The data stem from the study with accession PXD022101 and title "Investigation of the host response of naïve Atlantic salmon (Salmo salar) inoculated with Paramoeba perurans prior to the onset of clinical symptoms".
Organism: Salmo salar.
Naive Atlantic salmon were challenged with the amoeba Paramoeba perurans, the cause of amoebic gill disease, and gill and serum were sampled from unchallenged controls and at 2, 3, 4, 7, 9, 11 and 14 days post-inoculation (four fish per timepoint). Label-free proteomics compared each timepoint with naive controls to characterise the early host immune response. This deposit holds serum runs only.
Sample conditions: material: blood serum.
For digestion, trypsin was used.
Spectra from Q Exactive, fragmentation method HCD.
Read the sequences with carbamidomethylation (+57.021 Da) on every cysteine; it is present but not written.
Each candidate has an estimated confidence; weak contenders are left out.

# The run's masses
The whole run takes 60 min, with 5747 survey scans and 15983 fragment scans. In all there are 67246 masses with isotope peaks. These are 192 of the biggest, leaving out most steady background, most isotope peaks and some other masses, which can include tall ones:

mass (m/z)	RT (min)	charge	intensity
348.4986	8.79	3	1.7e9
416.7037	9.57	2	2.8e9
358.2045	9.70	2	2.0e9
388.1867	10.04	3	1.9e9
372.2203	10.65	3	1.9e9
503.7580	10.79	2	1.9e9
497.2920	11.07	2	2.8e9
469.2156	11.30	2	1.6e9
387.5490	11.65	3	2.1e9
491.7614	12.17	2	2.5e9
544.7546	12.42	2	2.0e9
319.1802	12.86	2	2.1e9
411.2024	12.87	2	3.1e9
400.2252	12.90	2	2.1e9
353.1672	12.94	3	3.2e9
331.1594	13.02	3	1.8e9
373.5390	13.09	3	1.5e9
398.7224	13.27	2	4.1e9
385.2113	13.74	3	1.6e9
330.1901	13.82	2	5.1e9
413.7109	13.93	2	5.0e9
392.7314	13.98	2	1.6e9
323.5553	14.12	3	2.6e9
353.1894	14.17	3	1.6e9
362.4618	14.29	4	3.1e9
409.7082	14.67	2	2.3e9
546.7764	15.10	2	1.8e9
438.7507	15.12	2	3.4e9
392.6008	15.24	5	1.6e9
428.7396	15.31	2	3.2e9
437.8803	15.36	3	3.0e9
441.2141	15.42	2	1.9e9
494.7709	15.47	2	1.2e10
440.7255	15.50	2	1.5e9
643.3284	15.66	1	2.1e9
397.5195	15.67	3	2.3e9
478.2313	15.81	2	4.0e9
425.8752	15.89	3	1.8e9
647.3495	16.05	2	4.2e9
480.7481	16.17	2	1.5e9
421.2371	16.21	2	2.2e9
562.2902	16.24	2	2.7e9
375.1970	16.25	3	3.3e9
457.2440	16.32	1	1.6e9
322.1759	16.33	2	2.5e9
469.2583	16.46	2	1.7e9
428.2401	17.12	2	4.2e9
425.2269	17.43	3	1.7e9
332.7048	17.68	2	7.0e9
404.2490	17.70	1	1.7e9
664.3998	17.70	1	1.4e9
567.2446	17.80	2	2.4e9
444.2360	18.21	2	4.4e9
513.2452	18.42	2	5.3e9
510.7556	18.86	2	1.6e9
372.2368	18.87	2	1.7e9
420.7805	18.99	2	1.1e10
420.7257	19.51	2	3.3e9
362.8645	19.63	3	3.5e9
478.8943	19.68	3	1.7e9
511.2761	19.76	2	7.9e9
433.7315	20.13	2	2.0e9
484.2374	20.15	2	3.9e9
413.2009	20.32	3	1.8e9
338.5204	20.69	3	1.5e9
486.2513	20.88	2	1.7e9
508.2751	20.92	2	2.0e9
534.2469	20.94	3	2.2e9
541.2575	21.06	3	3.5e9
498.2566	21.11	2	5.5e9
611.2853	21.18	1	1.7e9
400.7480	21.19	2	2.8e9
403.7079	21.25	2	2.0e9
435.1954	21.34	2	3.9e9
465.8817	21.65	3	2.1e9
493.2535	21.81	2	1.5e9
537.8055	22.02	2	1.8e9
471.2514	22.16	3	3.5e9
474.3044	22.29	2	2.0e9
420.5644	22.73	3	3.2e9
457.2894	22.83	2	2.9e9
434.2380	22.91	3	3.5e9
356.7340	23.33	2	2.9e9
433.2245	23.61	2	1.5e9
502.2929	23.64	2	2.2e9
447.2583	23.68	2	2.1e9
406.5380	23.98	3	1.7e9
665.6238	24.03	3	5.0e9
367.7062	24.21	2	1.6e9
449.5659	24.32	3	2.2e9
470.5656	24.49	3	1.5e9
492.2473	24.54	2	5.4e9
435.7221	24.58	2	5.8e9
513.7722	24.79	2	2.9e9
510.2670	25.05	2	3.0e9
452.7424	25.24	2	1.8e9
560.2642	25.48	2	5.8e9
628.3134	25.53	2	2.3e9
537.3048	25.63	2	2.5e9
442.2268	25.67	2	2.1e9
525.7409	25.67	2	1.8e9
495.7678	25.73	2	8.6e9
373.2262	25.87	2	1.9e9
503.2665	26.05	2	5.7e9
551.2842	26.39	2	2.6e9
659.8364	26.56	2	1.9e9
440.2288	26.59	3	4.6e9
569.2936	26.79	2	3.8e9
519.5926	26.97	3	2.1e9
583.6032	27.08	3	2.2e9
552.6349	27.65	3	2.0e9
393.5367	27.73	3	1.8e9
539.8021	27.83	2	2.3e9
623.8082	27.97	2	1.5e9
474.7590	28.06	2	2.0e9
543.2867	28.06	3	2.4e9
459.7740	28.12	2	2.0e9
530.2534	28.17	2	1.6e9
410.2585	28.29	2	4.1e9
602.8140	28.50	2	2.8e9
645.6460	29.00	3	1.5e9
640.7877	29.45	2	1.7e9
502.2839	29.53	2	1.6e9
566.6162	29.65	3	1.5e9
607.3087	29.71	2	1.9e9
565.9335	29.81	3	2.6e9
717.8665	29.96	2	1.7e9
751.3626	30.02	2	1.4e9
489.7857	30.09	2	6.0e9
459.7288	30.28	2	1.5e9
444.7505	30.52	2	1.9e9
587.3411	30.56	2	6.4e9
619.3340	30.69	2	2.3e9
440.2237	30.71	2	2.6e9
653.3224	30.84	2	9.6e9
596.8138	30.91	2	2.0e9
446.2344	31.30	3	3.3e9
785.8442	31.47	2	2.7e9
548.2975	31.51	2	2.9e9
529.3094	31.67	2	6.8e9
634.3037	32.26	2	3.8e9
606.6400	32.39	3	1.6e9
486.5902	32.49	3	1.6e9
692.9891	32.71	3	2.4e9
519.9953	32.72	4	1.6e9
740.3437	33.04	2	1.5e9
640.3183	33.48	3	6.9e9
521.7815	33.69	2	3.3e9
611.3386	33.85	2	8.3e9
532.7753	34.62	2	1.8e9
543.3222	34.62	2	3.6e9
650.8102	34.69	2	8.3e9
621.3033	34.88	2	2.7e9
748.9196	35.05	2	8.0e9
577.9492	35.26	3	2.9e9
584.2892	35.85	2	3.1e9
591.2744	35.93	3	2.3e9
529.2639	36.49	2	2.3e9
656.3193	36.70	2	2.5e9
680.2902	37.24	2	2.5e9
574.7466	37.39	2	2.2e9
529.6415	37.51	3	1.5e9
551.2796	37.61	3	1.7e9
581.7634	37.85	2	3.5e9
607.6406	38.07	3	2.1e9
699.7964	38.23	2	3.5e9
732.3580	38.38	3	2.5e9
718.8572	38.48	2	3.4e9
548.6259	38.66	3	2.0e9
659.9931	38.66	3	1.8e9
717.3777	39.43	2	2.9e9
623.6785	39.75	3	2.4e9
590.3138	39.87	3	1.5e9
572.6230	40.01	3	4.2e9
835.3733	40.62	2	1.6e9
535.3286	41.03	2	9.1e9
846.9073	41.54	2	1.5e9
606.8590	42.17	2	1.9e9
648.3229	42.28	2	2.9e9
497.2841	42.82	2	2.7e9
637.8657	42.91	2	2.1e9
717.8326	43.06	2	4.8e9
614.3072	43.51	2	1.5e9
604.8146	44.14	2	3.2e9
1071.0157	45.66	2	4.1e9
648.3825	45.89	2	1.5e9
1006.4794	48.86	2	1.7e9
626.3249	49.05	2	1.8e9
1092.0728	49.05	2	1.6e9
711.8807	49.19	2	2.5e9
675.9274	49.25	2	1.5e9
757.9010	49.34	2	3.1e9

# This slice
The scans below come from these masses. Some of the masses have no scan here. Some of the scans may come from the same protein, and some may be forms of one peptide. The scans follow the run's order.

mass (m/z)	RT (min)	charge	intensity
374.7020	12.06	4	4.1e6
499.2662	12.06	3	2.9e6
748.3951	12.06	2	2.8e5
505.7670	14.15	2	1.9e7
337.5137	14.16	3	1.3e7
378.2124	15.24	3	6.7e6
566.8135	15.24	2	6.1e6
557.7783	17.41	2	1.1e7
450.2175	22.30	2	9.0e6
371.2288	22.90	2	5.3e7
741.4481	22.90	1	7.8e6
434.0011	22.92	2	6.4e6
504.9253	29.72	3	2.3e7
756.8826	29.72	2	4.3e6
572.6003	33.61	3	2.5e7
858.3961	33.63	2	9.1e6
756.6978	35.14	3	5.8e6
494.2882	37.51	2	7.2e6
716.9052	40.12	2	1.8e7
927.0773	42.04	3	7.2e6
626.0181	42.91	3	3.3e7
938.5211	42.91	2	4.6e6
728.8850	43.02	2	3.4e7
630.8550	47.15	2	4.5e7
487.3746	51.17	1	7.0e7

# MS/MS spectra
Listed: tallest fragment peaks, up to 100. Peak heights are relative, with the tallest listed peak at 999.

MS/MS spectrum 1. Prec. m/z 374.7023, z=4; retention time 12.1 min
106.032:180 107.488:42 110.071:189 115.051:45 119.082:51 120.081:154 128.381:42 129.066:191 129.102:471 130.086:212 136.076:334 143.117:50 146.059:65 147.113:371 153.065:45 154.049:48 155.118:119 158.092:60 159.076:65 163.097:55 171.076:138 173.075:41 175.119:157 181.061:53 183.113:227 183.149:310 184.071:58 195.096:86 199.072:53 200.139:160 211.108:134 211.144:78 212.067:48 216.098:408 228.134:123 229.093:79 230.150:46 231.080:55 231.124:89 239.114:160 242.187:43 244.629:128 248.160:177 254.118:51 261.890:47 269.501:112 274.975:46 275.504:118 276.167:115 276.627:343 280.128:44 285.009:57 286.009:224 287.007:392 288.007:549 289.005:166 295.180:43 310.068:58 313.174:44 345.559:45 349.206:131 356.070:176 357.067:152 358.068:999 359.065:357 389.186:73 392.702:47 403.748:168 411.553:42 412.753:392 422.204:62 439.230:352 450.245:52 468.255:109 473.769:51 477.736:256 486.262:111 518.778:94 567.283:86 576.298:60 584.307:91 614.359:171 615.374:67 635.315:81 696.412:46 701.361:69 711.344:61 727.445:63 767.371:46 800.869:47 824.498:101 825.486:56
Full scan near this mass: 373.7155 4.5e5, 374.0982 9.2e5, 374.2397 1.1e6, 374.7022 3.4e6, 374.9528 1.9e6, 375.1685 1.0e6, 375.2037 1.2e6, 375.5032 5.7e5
Top hit: TNLNNDPIKHTTK, firm, 99%
Source protein: Apolipoprotein B-100 (LOC106571178, A0A1S3M854)
Ions assigned: 110.071 = immonium H, 129.102 = y1-H2O, 130.086 = y1-NH3, 147.113 = y1, 199.072 = b2-NH3, 216.098 = b2, 230.150 = y2-H2O, 248.160 = y2, 275.504 = y7 3+, 349.206 = y3, 403.748 = y7-H2O 2+, 412.753 = y7 2+, 468.255 = y4-H2O, 486.262 = y4, 518.778 = y9-NH3 2+, 584.307 = y10 2+, 614.359 = y5, 727.445 = y6, 824.498 = y7

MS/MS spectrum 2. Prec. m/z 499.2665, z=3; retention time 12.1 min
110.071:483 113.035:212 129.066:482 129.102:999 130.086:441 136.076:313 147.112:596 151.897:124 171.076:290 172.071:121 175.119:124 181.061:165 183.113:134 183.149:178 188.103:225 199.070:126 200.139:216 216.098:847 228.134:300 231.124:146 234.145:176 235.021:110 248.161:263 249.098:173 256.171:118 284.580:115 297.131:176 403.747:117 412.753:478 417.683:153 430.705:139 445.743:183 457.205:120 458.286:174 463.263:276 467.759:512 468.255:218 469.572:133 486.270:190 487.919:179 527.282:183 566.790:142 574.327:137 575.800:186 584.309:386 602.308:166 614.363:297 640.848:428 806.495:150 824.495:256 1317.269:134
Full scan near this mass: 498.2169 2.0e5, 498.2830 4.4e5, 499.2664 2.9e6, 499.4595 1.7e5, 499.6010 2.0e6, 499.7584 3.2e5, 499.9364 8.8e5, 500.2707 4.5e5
The same neutral mass as scan 1, in a different charge state and at about the same time. Recurring here: scan 1's b2, y1, y2, y4, y5, y7, y7 2+ and y10 2+.
Top hit: TNLNNDPIKHTTK, firm, 99%
Source protein: Apolipoprotein B-100 (LOC106571178, A0A1S3M854)
Ions assigned: 110.071 = immonium H, 129.102 = y1-H2O, 130.086 = y1-NH3, 147.112 = y1, 188.103 = a2, 199.070 = b2-NH3, 200.139 = int NL-CO, 216.098 = b2, 228.134 = int NL, 248.161 = y2, 403.747 = y7-H2O 2+, 412.753 = y7 2+, 457.205 = int LNND, 468.255 = y4-H2O, 486.270 = y4, 527.282 = y9 2+, 575.800 = y10-NH3 2+, 584.309 = y10 2+, 614.363 = y5, 640.848 = y11 2+, 806.495 = y7-H2O, 824.495 = y7

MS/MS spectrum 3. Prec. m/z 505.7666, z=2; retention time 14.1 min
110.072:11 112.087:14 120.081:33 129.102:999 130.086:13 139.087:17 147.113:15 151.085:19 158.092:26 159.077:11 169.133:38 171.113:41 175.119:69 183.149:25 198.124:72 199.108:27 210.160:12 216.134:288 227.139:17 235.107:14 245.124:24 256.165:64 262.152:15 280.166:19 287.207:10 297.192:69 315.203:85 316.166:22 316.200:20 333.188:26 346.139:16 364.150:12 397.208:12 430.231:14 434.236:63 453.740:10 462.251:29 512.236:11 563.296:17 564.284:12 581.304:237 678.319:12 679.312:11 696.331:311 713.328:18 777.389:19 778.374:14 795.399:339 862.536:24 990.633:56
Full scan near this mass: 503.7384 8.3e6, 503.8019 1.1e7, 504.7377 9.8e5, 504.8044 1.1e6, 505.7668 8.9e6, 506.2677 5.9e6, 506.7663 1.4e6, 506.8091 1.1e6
Top hit: SKVDFTASR, firm, 99%
Source protein: Apolipoprotein B-100 (LOC106571178, A0A1S3M854)
Ions assigned: 112.087 = immonium R-NH3, 120.081 = immonium F, 158.092 = y1-NH3, 159.077 = int AS, 175.119 = y1, 198.124 = b2-H2O, 199.108 = b2-NH3, 216.134 = b2, 245.124 = y2-NH3, 262.152 = y2, 287.207 = a3, 297.192 = b3-H2O, 315.203 = b3, 333.188 = y3, 346.139 = int DFT-H2O, 364.150 = int DFT, 430.231 = b4, 434.236 = y4, 453.740 = y8-NH3 2+, 462.251 = y8 2+, 563.296 = y5-H2O, 581.304 = y5, 678.319 = y6-H2O, 696.331 = y6, 777.389 = y7-H2O, 778.374 = y7-NH3, 795.399 = y7

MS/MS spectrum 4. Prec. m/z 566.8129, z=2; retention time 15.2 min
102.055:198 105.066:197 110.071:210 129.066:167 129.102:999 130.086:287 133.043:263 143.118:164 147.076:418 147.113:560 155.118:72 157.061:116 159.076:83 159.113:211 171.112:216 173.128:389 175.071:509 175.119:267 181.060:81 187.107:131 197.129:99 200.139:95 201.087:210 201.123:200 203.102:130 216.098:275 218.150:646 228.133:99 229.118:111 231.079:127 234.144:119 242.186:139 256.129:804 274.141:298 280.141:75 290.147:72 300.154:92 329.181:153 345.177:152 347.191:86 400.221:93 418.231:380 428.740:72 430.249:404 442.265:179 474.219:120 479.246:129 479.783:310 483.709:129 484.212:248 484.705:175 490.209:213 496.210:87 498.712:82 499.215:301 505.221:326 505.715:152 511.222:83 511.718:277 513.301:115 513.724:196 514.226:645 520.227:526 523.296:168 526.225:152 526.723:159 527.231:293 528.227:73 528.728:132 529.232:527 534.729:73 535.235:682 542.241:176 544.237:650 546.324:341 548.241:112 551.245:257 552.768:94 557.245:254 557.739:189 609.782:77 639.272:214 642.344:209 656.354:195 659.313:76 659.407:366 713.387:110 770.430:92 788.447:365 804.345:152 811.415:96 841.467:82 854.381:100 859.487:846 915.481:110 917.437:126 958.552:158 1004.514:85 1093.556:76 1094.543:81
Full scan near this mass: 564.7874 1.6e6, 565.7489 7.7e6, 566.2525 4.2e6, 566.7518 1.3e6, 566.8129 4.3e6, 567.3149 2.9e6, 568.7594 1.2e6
Top hit: SSVAELKAEAK, firm, 99%
Source protein: Apolipoprotein B-100 (LOC106571178, A0A1S3M854)
Ions assigned: 102.055 = immonium E, 129.102 = y1-H2O, 130.086 = y1-NH3, 147.076 = a2, 147.113 = y1, 157.061 = b2-H2O, 175.071 = b2, 200.139 = y2-H2O, 201.123 = y2-NH3, 218.150 = y2, 256.129 = b3-H2O, 274.141 = b3, 300.154 = int VAE, 329.181 = y3-H2O, 345.177 = b4, 347.191 = y3, 400.221 = y4-H2O, 418.231 = y4, 430.249 = y8 2+, 442.265 = int AELK, 474.219 = b5, 479.783 = y9 2+, 523.296 = y10 2+, 546.324 = y5, 659.407 = y6, 770.430 = y7-H2O, 788.447 = y7, 841.467 = y8-H2O, 859.487 = y8, 915.481 = b9, 958.552 = y9

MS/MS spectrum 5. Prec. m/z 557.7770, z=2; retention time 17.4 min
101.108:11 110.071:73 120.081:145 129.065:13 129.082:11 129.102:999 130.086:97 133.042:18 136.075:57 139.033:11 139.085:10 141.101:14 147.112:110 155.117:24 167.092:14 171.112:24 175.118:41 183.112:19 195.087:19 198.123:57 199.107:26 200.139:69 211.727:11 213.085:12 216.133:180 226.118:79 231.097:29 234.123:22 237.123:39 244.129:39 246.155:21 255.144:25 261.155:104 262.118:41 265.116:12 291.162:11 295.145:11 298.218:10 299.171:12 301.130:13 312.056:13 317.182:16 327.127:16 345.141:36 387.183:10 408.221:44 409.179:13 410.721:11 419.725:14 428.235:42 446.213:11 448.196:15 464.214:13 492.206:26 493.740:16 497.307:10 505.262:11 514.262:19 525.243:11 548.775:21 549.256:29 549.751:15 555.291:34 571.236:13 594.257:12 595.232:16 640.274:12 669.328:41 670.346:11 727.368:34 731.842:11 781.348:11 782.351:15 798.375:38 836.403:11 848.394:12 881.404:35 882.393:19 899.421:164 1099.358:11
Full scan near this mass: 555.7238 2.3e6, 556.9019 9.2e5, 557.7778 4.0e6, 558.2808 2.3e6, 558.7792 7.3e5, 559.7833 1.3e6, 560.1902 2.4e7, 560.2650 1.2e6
Top hit: SKTENFFNK, firm, 99%
Source protein: Apolipoprotein B-100 (LOC106571178, A0A1S3M854)
Ions assigned: 101.108 = immonium K, 120.081 = immonium F, 129.102 = y1-H2O, 130.086 = y1-NH3, 147.112 = y1, 198.123 = b2-H2O, 199.107 = b2-NH3, 216.133 = b2, 244.129 = y2-NH3, 261.155 = y2, 299.171 = b3-H2O, 317.182 = b3, 327.127 = int TEN-H2O, 345.141 = int TEN, 408.221 = y3, 492.206 = int TENF, 505.262 = y8-H2O 2+, 514.262 = y8 2+, 548.775 = precursor-H2O 2+, 555.291 = y4, 669.328 = y5, 781.348 = y6-NH3, 798.375 = y6, 881.404 = y7-H2O, 882.393 = y7-NH3, 899.421 = y7

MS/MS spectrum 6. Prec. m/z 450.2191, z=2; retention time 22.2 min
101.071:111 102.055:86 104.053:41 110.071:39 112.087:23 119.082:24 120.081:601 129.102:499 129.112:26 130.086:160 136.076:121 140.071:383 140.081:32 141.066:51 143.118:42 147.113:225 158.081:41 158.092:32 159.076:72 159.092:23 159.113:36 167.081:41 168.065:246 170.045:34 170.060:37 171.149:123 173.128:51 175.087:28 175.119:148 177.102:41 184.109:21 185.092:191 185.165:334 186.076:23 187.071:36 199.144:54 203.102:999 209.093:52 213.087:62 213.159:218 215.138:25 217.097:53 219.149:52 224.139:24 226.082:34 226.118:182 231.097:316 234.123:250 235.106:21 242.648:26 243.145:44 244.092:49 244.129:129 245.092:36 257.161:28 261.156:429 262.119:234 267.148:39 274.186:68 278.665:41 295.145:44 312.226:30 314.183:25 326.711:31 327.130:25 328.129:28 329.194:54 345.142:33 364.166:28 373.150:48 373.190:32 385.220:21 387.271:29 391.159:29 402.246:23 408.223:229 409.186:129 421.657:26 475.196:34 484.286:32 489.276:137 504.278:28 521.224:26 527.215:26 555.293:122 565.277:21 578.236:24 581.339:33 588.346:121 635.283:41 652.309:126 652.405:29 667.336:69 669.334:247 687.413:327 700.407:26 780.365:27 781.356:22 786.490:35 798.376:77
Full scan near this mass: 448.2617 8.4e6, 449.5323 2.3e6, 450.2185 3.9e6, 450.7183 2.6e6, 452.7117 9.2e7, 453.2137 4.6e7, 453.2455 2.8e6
Relative to scan 5, the neutral mass is about 215.12 Da lighter. Recurring here: scan 5's y1, y2, y3, y4, y5 and y6.
Top hit: TENFFNK, good, 90%
Source protein: Apolipoprotein B-100 (LOC106571178, A0A1S3M854)
Ions assigned: 102.055 = immonium E, 120.081 = immonium F, 129.102 = y1-H2O, 130.086 = y1-NH3, 147.113 = y1, 203.102 = a2, 213.087 = b2-H2O, 231.097 = b2, 243.145 = y2-H2O, 244.129 = y2-NH3, 261.156 = y2, 327.130 = b3-H2O, 345.142 = b3, 373.150 = int ENF-H2O, 391.159 = int ENF, 408.223 = y3, 409.186 = int NFF, 555.293 = y4, 652.309 = y5-NH3, 669.334 = y5, 780.365 = y6-H2O, 781.356 = y6-NH3, 798.376 = y6

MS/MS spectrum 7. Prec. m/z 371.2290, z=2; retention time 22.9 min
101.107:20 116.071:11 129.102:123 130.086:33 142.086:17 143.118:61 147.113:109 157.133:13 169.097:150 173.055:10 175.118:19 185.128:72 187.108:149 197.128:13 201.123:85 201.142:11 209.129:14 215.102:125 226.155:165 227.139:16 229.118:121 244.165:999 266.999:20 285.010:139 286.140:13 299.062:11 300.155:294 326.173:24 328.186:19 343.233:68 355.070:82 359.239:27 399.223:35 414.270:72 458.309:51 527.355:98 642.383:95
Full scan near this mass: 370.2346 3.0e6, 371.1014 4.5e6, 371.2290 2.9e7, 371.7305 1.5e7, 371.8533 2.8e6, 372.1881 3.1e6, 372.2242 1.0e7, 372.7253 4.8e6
Top hit: VDIAVPK, firm, 99%
Source protein: Apolipoprotein B-100 (LOC106571178, A0A1S3M854)
Ions assigned: 101.107 = immonium K, 129.102 = y1-H2O, 130.086 = y1-NH3, 147.113 = y1, 157.133 = int IA-CO, 185.128 = int IA, 187.108 = a2, 197.128 = int VP, 201.123 = int DI-CO, 215.102 = b2, 226.155 = y2-H2O, 227.139 = y2-NH3, 229.118 = int DI, 244.165 = y2, 300.155 = int DIA, 328.186 = b3, 343.233 = y3, 399.223 = b4, 414.270 = y4, 527.355 = y5, 642.383 = y6

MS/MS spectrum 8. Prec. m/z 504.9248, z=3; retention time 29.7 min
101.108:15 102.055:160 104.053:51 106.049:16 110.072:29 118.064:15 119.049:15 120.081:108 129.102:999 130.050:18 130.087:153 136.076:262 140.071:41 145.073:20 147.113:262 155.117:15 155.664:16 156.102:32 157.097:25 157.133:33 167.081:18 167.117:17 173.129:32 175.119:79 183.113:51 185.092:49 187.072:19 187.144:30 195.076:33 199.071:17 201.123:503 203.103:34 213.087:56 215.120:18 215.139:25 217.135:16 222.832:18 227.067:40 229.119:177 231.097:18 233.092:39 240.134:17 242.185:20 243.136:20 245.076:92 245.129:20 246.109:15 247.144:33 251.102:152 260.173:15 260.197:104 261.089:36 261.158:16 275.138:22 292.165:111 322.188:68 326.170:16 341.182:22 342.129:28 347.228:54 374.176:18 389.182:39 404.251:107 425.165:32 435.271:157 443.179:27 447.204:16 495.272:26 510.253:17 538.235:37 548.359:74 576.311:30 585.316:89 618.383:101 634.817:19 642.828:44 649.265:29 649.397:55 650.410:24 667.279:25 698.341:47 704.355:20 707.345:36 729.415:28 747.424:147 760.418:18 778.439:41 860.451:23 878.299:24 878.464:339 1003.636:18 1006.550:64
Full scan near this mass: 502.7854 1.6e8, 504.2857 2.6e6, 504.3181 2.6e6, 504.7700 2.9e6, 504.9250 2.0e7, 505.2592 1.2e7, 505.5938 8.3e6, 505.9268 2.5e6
Top hit: VEDYKMELTGSLK, firm, 99%
Source protein: Apolipoprotein B-100 (LOC106571178, A0A1S3M854)
Ions assigned: 101.108 = immonium K, 102.055 = immonium E, 104.053 = immonium M, 129.102 = y1-H2O, 130.087 = y1-NH3, 136.076 = immonium Y, 147.113 = y1, 187.144 = int LT-CO, 201.123 = a2, 215.139 = int LT, 227.067 = int ED-H2O, 229.119 = b2, 242.185 = y2-H2O, 243.136 = int EL, 245.076 = int ED, 246.109 = int TGS, 260.197 = y2, 261.089 = int ME, 292.165 = int YK, 347.228 = y3, 374.176 = int MEL, 404.251 = y4, 495.272 = y9-NH3 2+, 538.235 = int DYKM, 576.311 = y10-H2O 2+, 585.316 = y10 2+, 618.383 = y6, 642.828 = y11 2+, 698.341 = y12-H2O 2+, 707.345 = y12 2+, 729.415 = y7-H2O, 747.424 = y7, 860.451 = y8-H2O, 878.464 = y8

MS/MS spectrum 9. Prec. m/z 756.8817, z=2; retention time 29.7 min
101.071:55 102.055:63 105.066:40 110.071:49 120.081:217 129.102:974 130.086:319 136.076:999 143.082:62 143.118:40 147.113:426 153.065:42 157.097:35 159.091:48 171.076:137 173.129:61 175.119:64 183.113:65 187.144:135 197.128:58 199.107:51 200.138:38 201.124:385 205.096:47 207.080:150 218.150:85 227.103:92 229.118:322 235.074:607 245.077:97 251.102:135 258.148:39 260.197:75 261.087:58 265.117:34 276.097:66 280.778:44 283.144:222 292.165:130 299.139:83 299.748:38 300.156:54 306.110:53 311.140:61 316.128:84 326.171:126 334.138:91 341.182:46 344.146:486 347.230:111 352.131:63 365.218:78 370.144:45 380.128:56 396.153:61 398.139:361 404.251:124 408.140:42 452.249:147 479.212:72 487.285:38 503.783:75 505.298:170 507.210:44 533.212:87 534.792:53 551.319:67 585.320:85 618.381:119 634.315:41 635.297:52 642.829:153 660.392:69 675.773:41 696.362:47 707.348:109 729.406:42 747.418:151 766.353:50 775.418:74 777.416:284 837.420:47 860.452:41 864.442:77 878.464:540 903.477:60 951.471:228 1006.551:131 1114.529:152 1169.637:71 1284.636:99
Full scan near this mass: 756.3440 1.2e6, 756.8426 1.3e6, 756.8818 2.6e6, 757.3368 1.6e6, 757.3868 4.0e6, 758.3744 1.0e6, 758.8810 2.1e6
The same neutral mass as scan 8, in a different charge state and at about the same time. Shared peaks include that scan's y3, y4, y6, y7, y8, y10 2+, y11 2+ and y12 2+.
Top hit: VEDYKMELTGSLK, firm, 99%
Source protein: Apolipoprotein B-100 (LOC106571178, A0A1S3M854)
Ions assigned: 102.055 = immonium E, 129.102 = y1-H2O, 130.086 = y1-NH3, 136.076 = immonium Y, 147.113 = y1, 201.124 = a2, 229.118 = b2, 245.077 = int ED, 260.197 = y2, 292.165 = int YK, 344.146 = b3, 347.230 = y3, 404.251 = y4, 408.140 = int EDY, 479.212 = a4, 487.285 = y5-H2O, 503.783 = y9 2+, 505.298 = y5, 507.210 = b4, 585.320 = y10 2+, 618.381 = y6, 634.315 = y11-NH3 2+, 635.297 = b5, 642.829 = y11 2+, 707.348 = y12 2+, 729.406 = y7-H2O, 747.418 = y7, 766.353 = b6, 860.452 = y8-H2O, 878.464 = y8, 1006.551 = y9, 1169.637 = y10, 1284.636 = y11

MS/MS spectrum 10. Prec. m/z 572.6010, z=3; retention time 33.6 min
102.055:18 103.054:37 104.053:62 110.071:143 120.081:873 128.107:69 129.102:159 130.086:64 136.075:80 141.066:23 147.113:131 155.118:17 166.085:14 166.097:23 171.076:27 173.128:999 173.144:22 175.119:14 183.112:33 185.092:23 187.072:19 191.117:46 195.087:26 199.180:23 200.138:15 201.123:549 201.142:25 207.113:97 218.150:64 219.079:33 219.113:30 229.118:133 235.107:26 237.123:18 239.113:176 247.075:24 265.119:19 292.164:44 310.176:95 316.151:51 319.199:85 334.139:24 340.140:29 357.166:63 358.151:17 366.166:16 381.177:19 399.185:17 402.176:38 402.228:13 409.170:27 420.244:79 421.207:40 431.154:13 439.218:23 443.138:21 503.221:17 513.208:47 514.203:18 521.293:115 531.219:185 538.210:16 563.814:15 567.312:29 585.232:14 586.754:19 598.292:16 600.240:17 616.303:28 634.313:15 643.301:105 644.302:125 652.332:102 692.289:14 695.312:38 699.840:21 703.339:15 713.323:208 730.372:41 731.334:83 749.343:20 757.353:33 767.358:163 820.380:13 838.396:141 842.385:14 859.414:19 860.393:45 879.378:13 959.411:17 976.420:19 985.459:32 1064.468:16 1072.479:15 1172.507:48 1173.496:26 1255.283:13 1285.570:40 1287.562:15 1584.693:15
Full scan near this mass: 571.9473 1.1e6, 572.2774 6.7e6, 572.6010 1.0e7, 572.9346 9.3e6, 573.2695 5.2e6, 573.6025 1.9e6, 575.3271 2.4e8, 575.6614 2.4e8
Top hit: HTYEISFADMTTTAK, firm, 99%
Source protein: Apolipoprotein B-100 (LOC106571178, A0A1S3M854)
Ions assigned: 102.055 = immonium E, 104.053 = immonium M, 110.071 = immonium H, 120.081 = immonium F, 129.102 = y1-H2O, 130.086 = y1-NH3, 136.075 = immonium Y, 147.113 = y1, 187.072 = int AD, 191.117 = int FA-CO, 200.138 = y2-H2O, 201.123 = y2-NH3, 207.113 = int SF-CO, 218.150 = y2, 219.079 = int DM-CO, 219.113 = int FA, 235.107 = int SF, 237.123 = int TY-CO, 239.113 = b2, 247.075 = int DM, 265.119 = int TY, 319.199 = y3, 334.139 = int FAD, 357.166 = b6-H2O 2+, 402.176 = b3, 420.244 = y4, 503.221 = a4, 513.208 = b4-H2O, 521.293 = y5, 531.219 = b4, 644.302 = b5, 652.332 = y6, 703.339 = a6, 713.323 = b6-H2O, 731.334 = b6, 749.343 = y7-H2O, 767.358 = y7, 820.380 = y8-H2O, 838.396 = y8, 860.393 = b7-H2O, 985.459 = y9, 1064.468 = b9

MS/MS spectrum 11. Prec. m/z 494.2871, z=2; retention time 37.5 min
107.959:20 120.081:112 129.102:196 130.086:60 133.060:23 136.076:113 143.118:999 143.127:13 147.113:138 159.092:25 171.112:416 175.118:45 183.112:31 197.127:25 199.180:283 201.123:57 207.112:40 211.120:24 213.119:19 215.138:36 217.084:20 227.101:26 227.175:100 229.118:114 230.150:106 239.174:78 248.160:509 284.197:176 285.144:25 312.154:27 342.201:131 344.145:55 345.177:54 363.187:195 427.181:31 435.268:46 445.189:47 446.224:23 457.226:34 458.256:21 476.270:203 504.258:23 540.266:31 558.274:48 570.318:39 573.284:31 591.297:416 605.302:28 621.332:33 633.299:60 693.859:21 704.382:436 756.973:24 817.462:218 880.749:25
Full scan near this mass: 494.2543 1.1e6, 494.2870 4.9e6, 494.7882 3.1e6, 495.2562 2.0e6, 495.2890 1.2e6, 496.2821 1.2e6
Top hit: GLLLDIDTK, firm, 99%
Source protein: Apolipoprotein B-100 (LOC106571178, A0A1S3M854)
Ions assigned: 129.102 = y1-H2O, 130.086 = y1-NH3, 143.118 = a2, 147.113 = y1, 171.112 = b2, 199.180 = int LL-CO, 201.123 = int LD-CO, 227.175 = int LL, 229.118 = int LD, 230.150 = y2-H2O, 248.160 = y2, 284.197 = b3, 342.201 = int LLD, 344.145 = int DID, 345.177 = y3-H2O, 363.187 = y3, 445.189 = int DIDT, 457.226 = int LDID, 458.256 = y4-H2O, 476.270 = y4, 573.284 = y5-H2O, 591.297 = y5, 704.382 = y6, 817.462 = y7
Probable co-eluting peptide: ARFEELNADLFR, 3+, precursor 494.26. Ions: 175.118 = y1, 435.268 = y3, 504.258 = b4, 621.332 = y5, 633.299 = b5

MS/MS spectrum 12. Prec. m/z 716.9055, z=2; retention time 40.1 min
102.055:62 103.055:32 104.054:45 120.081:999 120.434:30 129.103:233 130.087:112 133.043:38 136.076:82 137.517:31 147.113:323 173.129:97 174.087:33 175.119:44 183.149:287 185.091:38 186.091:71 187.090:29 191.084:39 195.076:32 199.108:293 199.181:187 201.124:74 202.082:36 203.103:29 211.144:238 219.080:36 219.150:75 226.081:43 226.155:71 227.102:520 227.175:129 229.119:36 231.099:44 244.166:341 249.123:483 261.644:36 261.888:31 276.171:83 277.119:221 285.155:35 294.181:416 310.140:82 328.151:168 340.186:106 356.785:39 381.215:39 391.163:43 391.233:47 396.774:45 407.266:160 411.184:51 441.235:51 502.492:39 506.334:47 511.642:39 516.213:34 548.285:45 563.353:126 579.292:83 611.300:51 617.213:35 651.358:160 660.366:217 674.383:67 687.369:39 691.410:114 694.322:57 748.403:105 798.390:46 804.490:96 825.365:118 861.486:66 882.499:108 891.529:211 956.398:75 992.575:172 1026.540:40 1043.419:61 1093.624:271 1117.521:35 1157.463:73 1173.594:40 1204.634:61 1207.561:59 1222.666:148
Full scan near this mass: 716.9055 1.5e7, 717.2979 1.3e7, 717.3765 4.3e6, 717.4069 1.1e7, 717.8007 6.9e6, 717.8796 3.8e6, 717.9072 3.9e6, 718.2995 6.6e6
Top hit: LPETTSIQGVIFK, firm, 99%
Source protein: Apolipoprotein B-100 (LOC106571178, A0A1S3M854)
Ions assigned: 102.055 = immonium E, 120.081 = immonium F, 129.103 = y1-H2O, 130.087 = y1-NH3, 147.113 = y1, 173.129 = int SI-CO, 183.149 = a2, 185.091 = int TT-H2O, 199.108 = int PE-CO, 201.124 = int SI, 203.103 = int TT, 211.144 = b2, 227.102 = int PE, 231.099 = int ET, 276.171 = y2-H2O, 285.155 = int QGV, 294.181 = y2, 310.140 = int PET-H2O, 328.151 = int PET, 340.186 = b3, 407.266 = y3, 441.235 = b4, 506.334 = y4, 563.353 = y5, 611.300 = b6-H2O, 651.358 = y12-H2O 2+, 660.366 = y12 2+, 674.383 = y6-NH3, 691.410 = y6, 804.490 = y7, 891.529 = y8, 992.575 = y9, 1026.540 = b10, 1093.624 = y10, 1222.666 = y11
Probable co-eluting peptide: FENSMMDMGFPK, 2+, precursor 717.30. Ions: 244.166 = y2, 277.119 = b2, 391.163 = b3, 391.233 = y3, 579.292 = y5, 694.322 = y6, 825.365 = y7, 956.398 = y8

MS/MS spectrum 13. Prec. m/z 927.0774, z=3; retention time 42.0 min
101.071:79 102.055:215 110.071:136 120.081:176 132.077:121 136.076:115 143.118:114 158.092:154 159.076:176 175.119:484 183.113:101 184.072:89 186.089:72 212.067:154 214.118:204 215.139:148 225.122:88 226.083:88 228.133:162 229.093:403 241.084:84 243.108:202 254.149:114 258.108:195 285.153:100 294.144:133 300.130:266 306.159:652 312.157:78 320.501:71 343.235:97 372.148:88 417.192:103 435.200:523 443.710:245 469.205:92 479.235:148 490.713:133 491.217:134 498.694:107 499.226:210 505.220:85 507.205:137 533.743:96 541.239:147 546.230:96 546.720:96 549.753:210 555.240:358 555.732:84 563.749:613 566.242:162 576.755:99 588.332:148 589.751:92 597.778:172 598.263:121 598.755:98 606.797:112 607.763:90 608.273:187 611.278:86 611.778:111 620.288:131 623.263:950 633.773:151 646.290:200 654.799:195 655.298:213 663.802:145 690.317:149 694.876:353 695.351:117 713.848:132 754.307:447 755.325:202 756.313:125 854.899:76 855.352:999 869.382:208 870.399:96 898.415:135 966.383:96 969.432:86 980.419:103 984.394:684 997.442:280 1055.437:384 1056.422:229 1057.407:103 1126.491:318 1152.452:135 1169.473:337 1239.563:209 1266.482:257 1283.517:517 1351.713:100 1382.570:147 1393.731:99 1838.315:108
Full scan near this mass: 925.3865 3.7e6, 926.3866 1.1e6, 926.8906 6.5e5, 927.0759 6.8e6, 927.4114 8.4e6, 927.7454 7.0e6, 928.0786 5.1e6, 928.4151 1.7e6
Top hit: LNNHEFNQELSAVNNAETMGMEMR, firm, 99%
Source protein: Apolipoprotein B-100 (LOC106571178, A0A1S3M854)
Ions assigned: 101.071 = immonium Q, 102.055 = immonium E, 110.071 = immonium H, 120.081 = immonium F, 158.092 = y1-NH3, 159.076 = int SA, 175.119 = y1, 186.089 = int NA, 214.118 = int VN, 228.133 = b2, 229.093 = int NN, 243.108 = int NQ, 258.108 = int QE, 285.153 = int AVN, 300.130 = int NNA, 306.159 = y2, 372.148 = int NQE, 417.192 = y3-H2O, 435.200 = y3, 479.235 = b4, 490.713 = b8-NH3 2+, 491.217 = b8-NH3 2+ M+1, 499.226 = b8 2+, 555.240 = b9-NH3 2+, 563.749 = b9 2+, 566.242 = y4, 608.273 = b5, 611.278 = b10-H2O 2+, 611.778 = b10-NH3 2+, 620.288 = b10 2+, 623.263 = y5, 654.799 = b11-H2O 2+, 655.298 = b11-NH3 2+, 663.802 = b11 2+, 690.317 = b12-H2O 2+, 754.307 = y6, 855.352 = y7, 869.382 = b7, 898.415 = b16 2+, 966.383 = y8-H2O, 980.419 = b8-NH3, 984.394 = y8, 997.442 = b8, 1055.437 = y9, 1126.491 = b9, 1152.452 = y10-NH3, 1169.473 = y10, 1239.563 = b10, 1266.482 = y11-NH3, 1283.517 = y11, 1382.570 = y12

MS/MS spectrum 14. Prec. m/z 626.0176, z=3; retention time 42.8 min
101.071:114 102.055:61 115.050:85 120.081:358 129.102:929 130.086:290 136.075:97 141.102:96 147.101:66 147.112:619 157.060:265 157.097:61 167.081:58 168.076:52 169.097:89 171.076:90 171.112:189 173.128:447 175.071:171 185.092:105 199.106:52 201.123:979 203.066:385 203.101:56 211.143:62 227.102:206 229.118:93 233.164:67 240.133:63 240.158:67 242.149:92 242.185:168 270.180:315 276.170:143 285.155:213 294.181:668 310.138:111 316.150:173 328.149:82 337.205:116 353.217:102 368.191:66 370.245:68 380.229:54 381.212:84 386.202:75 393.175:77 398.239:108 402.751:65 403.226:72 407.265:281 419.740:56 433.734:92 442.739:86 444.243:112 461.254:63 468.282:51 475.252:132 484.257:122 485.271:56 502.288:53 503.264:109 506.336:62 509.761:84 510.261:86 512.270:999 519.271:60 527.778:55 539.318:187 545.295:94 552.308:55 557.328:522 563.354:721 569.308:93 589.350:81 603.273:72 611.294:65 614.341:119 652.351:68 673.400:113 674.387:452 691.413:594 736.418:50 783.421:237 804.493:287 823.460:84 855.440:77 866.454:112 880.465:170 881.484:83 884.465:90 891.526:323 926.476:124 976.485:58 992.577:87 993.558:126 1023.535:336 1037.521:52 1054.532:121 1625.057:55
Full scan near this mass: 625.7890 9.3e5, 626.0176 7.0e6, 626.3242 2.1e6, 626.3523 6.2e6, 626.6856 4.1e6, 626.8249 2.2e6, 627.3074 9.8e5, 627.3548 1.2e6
Relative to scan 12, the neutral mass is about 443.23 Da heavier. Shared peaks include that scan's y2, y3, y4, y5, y6, y7, y8 and y9. Shifted by that mass: scan 12's b3 to 783.421 (b7 here), b4 to 884.465 (b8 here).
Top hit: SDIKLPETTSIQGVIFK, firm, 99%
Source protein: Apolipoprotein B-100 (LOC106571178, A0A1S3M854)
Ions assigned: 101.071 = immonium Q, 102.055 = immonium E, 120.081 = immonium F, 129.102 = y1-H2O, 130.086 = y1-NH3, 147.112 = y1, 157.097 = int GV, 173.128 = int SI-CO, 175.071 = a2, 185.092 = int TT-H2O, 199.106 = int PE-CO, 201.123 = int SI, 203.066 = b2, 203.101 = int TT, 211.143 = int LP, 227.102 = int PE, 229.118 = int DI, 242.149 = int IQ, 242.185 = int IK, 270.180 = int GVI, 276.170 = y2-H2O, 285.155 = int QGV, 294.181 = y2, 310.138 = int PET-H2O, 316.150 = b3, 328.149 = int PET, 386.202 = int SIQG, 398.239 = int IQGV, 402.751 = y7 2+, 407.265 = y3, 433.734 = b8-H2O 2+, 442.739 = b8 2+, 444.243 = b4, 468.282 = int KLPE, 484.257 = b9-H2O 2+, 506.336 = y4, 527.778 = b10-H2O 2+, 539.318 = b5-H2O, 557.328 = b5, 563.354 = y5, 674.387 = y6-NH3, 691.413 = y6, 783.421 = b7, 804.493 = y7, 866.454 = b8-H2O, 884.465 = b8, 891.526 = y8, 992.577 = y9, 1054.532 = b10-H2O

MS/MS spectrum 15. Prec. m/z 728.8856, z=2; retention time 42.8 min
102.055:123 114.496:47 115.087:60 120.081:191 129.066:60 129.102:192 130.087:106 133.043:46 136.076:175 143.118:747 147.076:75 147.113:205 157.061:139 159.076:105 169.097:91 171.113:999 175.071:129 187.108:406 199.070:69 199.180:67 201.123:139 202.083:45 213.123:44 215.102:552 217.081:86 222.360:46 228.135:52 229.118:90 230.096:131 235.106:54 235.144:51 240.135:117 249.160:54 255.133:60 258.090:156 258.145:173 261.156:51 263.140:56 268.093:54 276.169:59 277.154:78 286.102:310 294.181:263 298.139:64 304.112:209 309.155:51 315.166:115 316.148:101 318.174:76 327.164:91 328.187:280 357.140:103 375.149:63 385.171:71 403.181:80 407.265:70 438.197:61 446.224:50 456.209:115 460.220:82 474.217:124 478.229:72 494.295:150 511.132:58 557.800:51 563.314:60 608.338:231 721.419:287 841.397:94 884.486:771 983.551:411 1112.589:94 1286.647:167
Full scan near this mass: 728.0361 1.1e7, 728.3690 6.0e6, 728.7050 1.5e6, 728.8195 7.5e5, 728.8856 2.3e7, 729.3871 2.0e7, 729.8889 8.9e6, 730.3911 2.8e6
Top hit: VASSEVYLNSIFK, firm, 99%
Source protein: Apolipoprotein B-100 (LOC106571178, A0A1S3M854)
Ions assigned: 102.055 = immonium E, 120.081 = immonium F, 129.102 = y1-H2O, 130.087 = y1-NH3, 136.076 = immonium Y, 143.118 = a2, 147.076 = int SS-CO, 147.113 = y1, 157.061 = int SS-H2O, 159.076 = int AS, 171.113 = b2, 175.071 = int SS, 199.070 = int SE-H2O, 201.123 = int SI, 202.083 = int NS, 217.081 = int SE, 228.135 = int LN, 229.118 = int EV, 235.144 = int VY-CO, 240.135 = b3-H2O, 258.145 = b3, 261.156 = int IF, 263.140 = int VY, 276.169 = y2-H2O, 277.154 = y2-NH3, 286.102 = int SSE-H2O, 294.181 = y2, 298.139 = int SEV-H2O, 304.112 = int SSE, 315.166 = int LNS, 316.148 = int SEV, 327.164 = b4-H2O, 375.149 = int ASSE, 403.181 = int SSEV, 407.265 = y3, 446.224 = a5, 456.209 = b5-H2O, 474.217 = b5, 478.229 = int YLNS, 494.295 = y4, 608.338 = y5, 721.419 = y6, 884.486 = y7, 983.551 = y8, 1112.589 = y9, 1286.647 = y11

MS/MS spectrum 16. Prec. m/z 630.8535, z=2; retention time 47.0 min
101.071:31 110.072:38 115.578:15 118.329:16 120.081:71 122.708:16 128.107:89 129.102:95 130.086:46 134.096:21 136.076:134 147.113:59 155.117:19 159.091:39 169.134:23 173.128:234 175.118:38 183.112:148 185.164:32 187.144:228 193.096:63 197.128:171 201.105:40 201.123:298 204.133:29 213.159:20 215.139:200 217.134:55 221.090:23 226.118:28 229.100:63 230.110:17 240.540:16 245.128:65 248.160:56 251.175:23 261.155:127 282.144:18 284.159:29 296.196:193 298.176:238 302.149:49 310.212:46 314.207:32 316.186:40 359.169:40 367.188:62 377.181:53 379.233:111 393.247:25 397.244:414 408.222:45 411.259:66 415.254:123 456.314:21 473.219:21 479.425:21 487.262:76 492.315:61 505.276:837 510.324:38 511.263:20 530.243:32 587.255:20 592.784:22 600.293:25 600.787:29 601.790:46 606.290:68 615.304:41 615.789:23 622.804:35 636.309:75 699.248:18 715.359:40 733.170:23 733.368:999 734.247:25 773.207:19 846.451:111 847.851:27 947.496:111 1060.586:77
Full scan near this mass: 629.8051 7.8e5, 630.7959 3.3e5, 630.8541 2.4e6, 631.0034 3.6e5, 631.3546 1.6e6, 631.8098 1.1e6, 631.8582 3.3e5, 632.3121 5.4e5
Top hit: VTITIPMPFGGK, firm, 99%
Source protein: Apolipoprotein B-100 (LOC106571178, A0A1S3M854)
Ions assigned: 120.081 = immonium F, 129.102 = y1-H2O, 130.086 = y1-NH3, 147.113 = y1, 173.128 = a2, 183.112 = b2-H2O, 187.144 = int TI-CO, 197.128 = int TI-H2O, 201.105 = int PM-CO, 201.123 = b2, 204.133 = y2, 215.139 = int TI, 217.134 = int PF-CO, 229.100 = int PM, 245.128 = int PF, 261.155 = y3, 296.196 = b3-H2O, 298.176 = int TIT-H2O, 302.149 = int PFG, 314.207 = b3, 316.186 = int TIT, 359.169 = int PFGG, 367.188 = y7 2+, 397.244 = b4-H2O, 408.222 = y4, 415.254 = b4, 473.219 = int PMPF, 505.276 = y5, 510.324 = b5-H2O, 530.243 = int PMPFG, 636.309 = y6, 733.368 = y7, 846.451 = y8, 947.496 = y9, 1060.586 = y10

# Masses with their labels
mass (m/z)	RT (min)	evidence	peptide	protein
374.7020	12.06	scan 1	TNLNNDPIKHTTK	Apolipoprotein B-100 (A0A1S3M854)
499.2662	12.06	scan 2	TNLNNDPIKHTTK	Apolipoprotein B-100 (A0A1S3M854)
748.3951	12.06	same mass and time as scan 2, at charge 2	TNLNNDPIKHTTK	Apolipoprotein B-100 (A0A1S3M854)
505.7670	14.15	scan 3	SKVDFTASR	Apolipoprotein B-100 (A0A1S3M854)
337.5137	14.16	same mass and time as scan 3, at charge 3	SKVDFTASR	Apolipoprotein B-100 (A0A1S3M854)
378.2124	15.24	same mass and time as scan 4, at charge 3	SSVAELKAEAK	Apolipoprotein B-100 (A0A1S3M854)
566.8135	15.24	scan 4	SSVAELKAEAK	Apolipoprotein B-100 (A0A1S3M854)
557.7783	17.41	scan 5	SKTENFFNK	Apolipoprotein B-100 (A0A1S3M854)
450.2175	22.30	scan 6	TENFFNK	Apolipoprotein B-100 (A0A1S3M854)
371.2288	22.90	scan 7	VDIAVPK	Apolipoprotein B-100 (A0A1S3M854)
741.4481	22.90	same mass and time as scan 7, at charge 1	VDIAVPK	Apolipoprotein B-100 (A0A1S3M854)
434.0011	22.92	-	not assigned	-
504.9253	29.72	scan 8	VEDYKMELTGSLK	Apolipoprotein B-100 (A0A1S3M854)
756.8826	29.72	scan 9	VEDYKMELTGSLK	Apolipoprotein B-100 (A0A1S3M854)
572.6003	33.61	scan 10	HTYEISFADMTTTAK	Apolipoprotein B-100 (A0A1S3M854)
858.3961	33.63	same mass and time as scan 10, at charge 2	HTYEISFADMTTTAK	Apolipoprotein B-100 (A0A1S3M854)
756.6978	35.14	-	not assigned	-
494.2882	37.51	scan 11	GLLLDIDTK	Apolipoprotein B-100 (A0A1S3M854)
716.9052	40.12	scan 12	LPETTSIQGVIFK	Apolipoprotein B-100 (A0A1S3M854)
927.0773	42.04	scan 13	LNNHEFNQELSAVNNAETMGMEMR	Apolipoprotein B-100 (A0A1S3M854)
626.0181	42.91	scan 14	SDIKLPETTSIQGVIFK	Apolipoprotein B-100 (A0A1S3M854)
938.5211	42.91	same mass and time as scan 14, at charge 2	SDIKLPETTSIQGVIFK	Apolipoprotein B-100 (A0A1S3M854)
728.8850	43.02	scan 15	VASSEVYLNSIFK	Apolipoprotein B-100 (A0A1S3M854)
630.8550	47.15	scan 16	VTITIPMPFGGK	Apolipoprotein B-100 (A0A1S3M854)
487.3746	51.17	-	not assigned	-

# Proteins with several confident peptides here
- Scans 1, 2, 3, 4, 5, 6, 7, 8, 9, 10, 11, 12, 13, 14, 15 and 16: 14 peptides of Apolipoprotein B-100 (LOC106571178, A0A1S3M854). These scans cover residues 1145-1161, 1273-1284, 1527-1539, 1566-1574, 1684-1696, 1749-1757, 1797-1809, 1820-1834, 1969-1992, 2054-2062, 2314-2320 and 2501-2511 of its 3313 residues.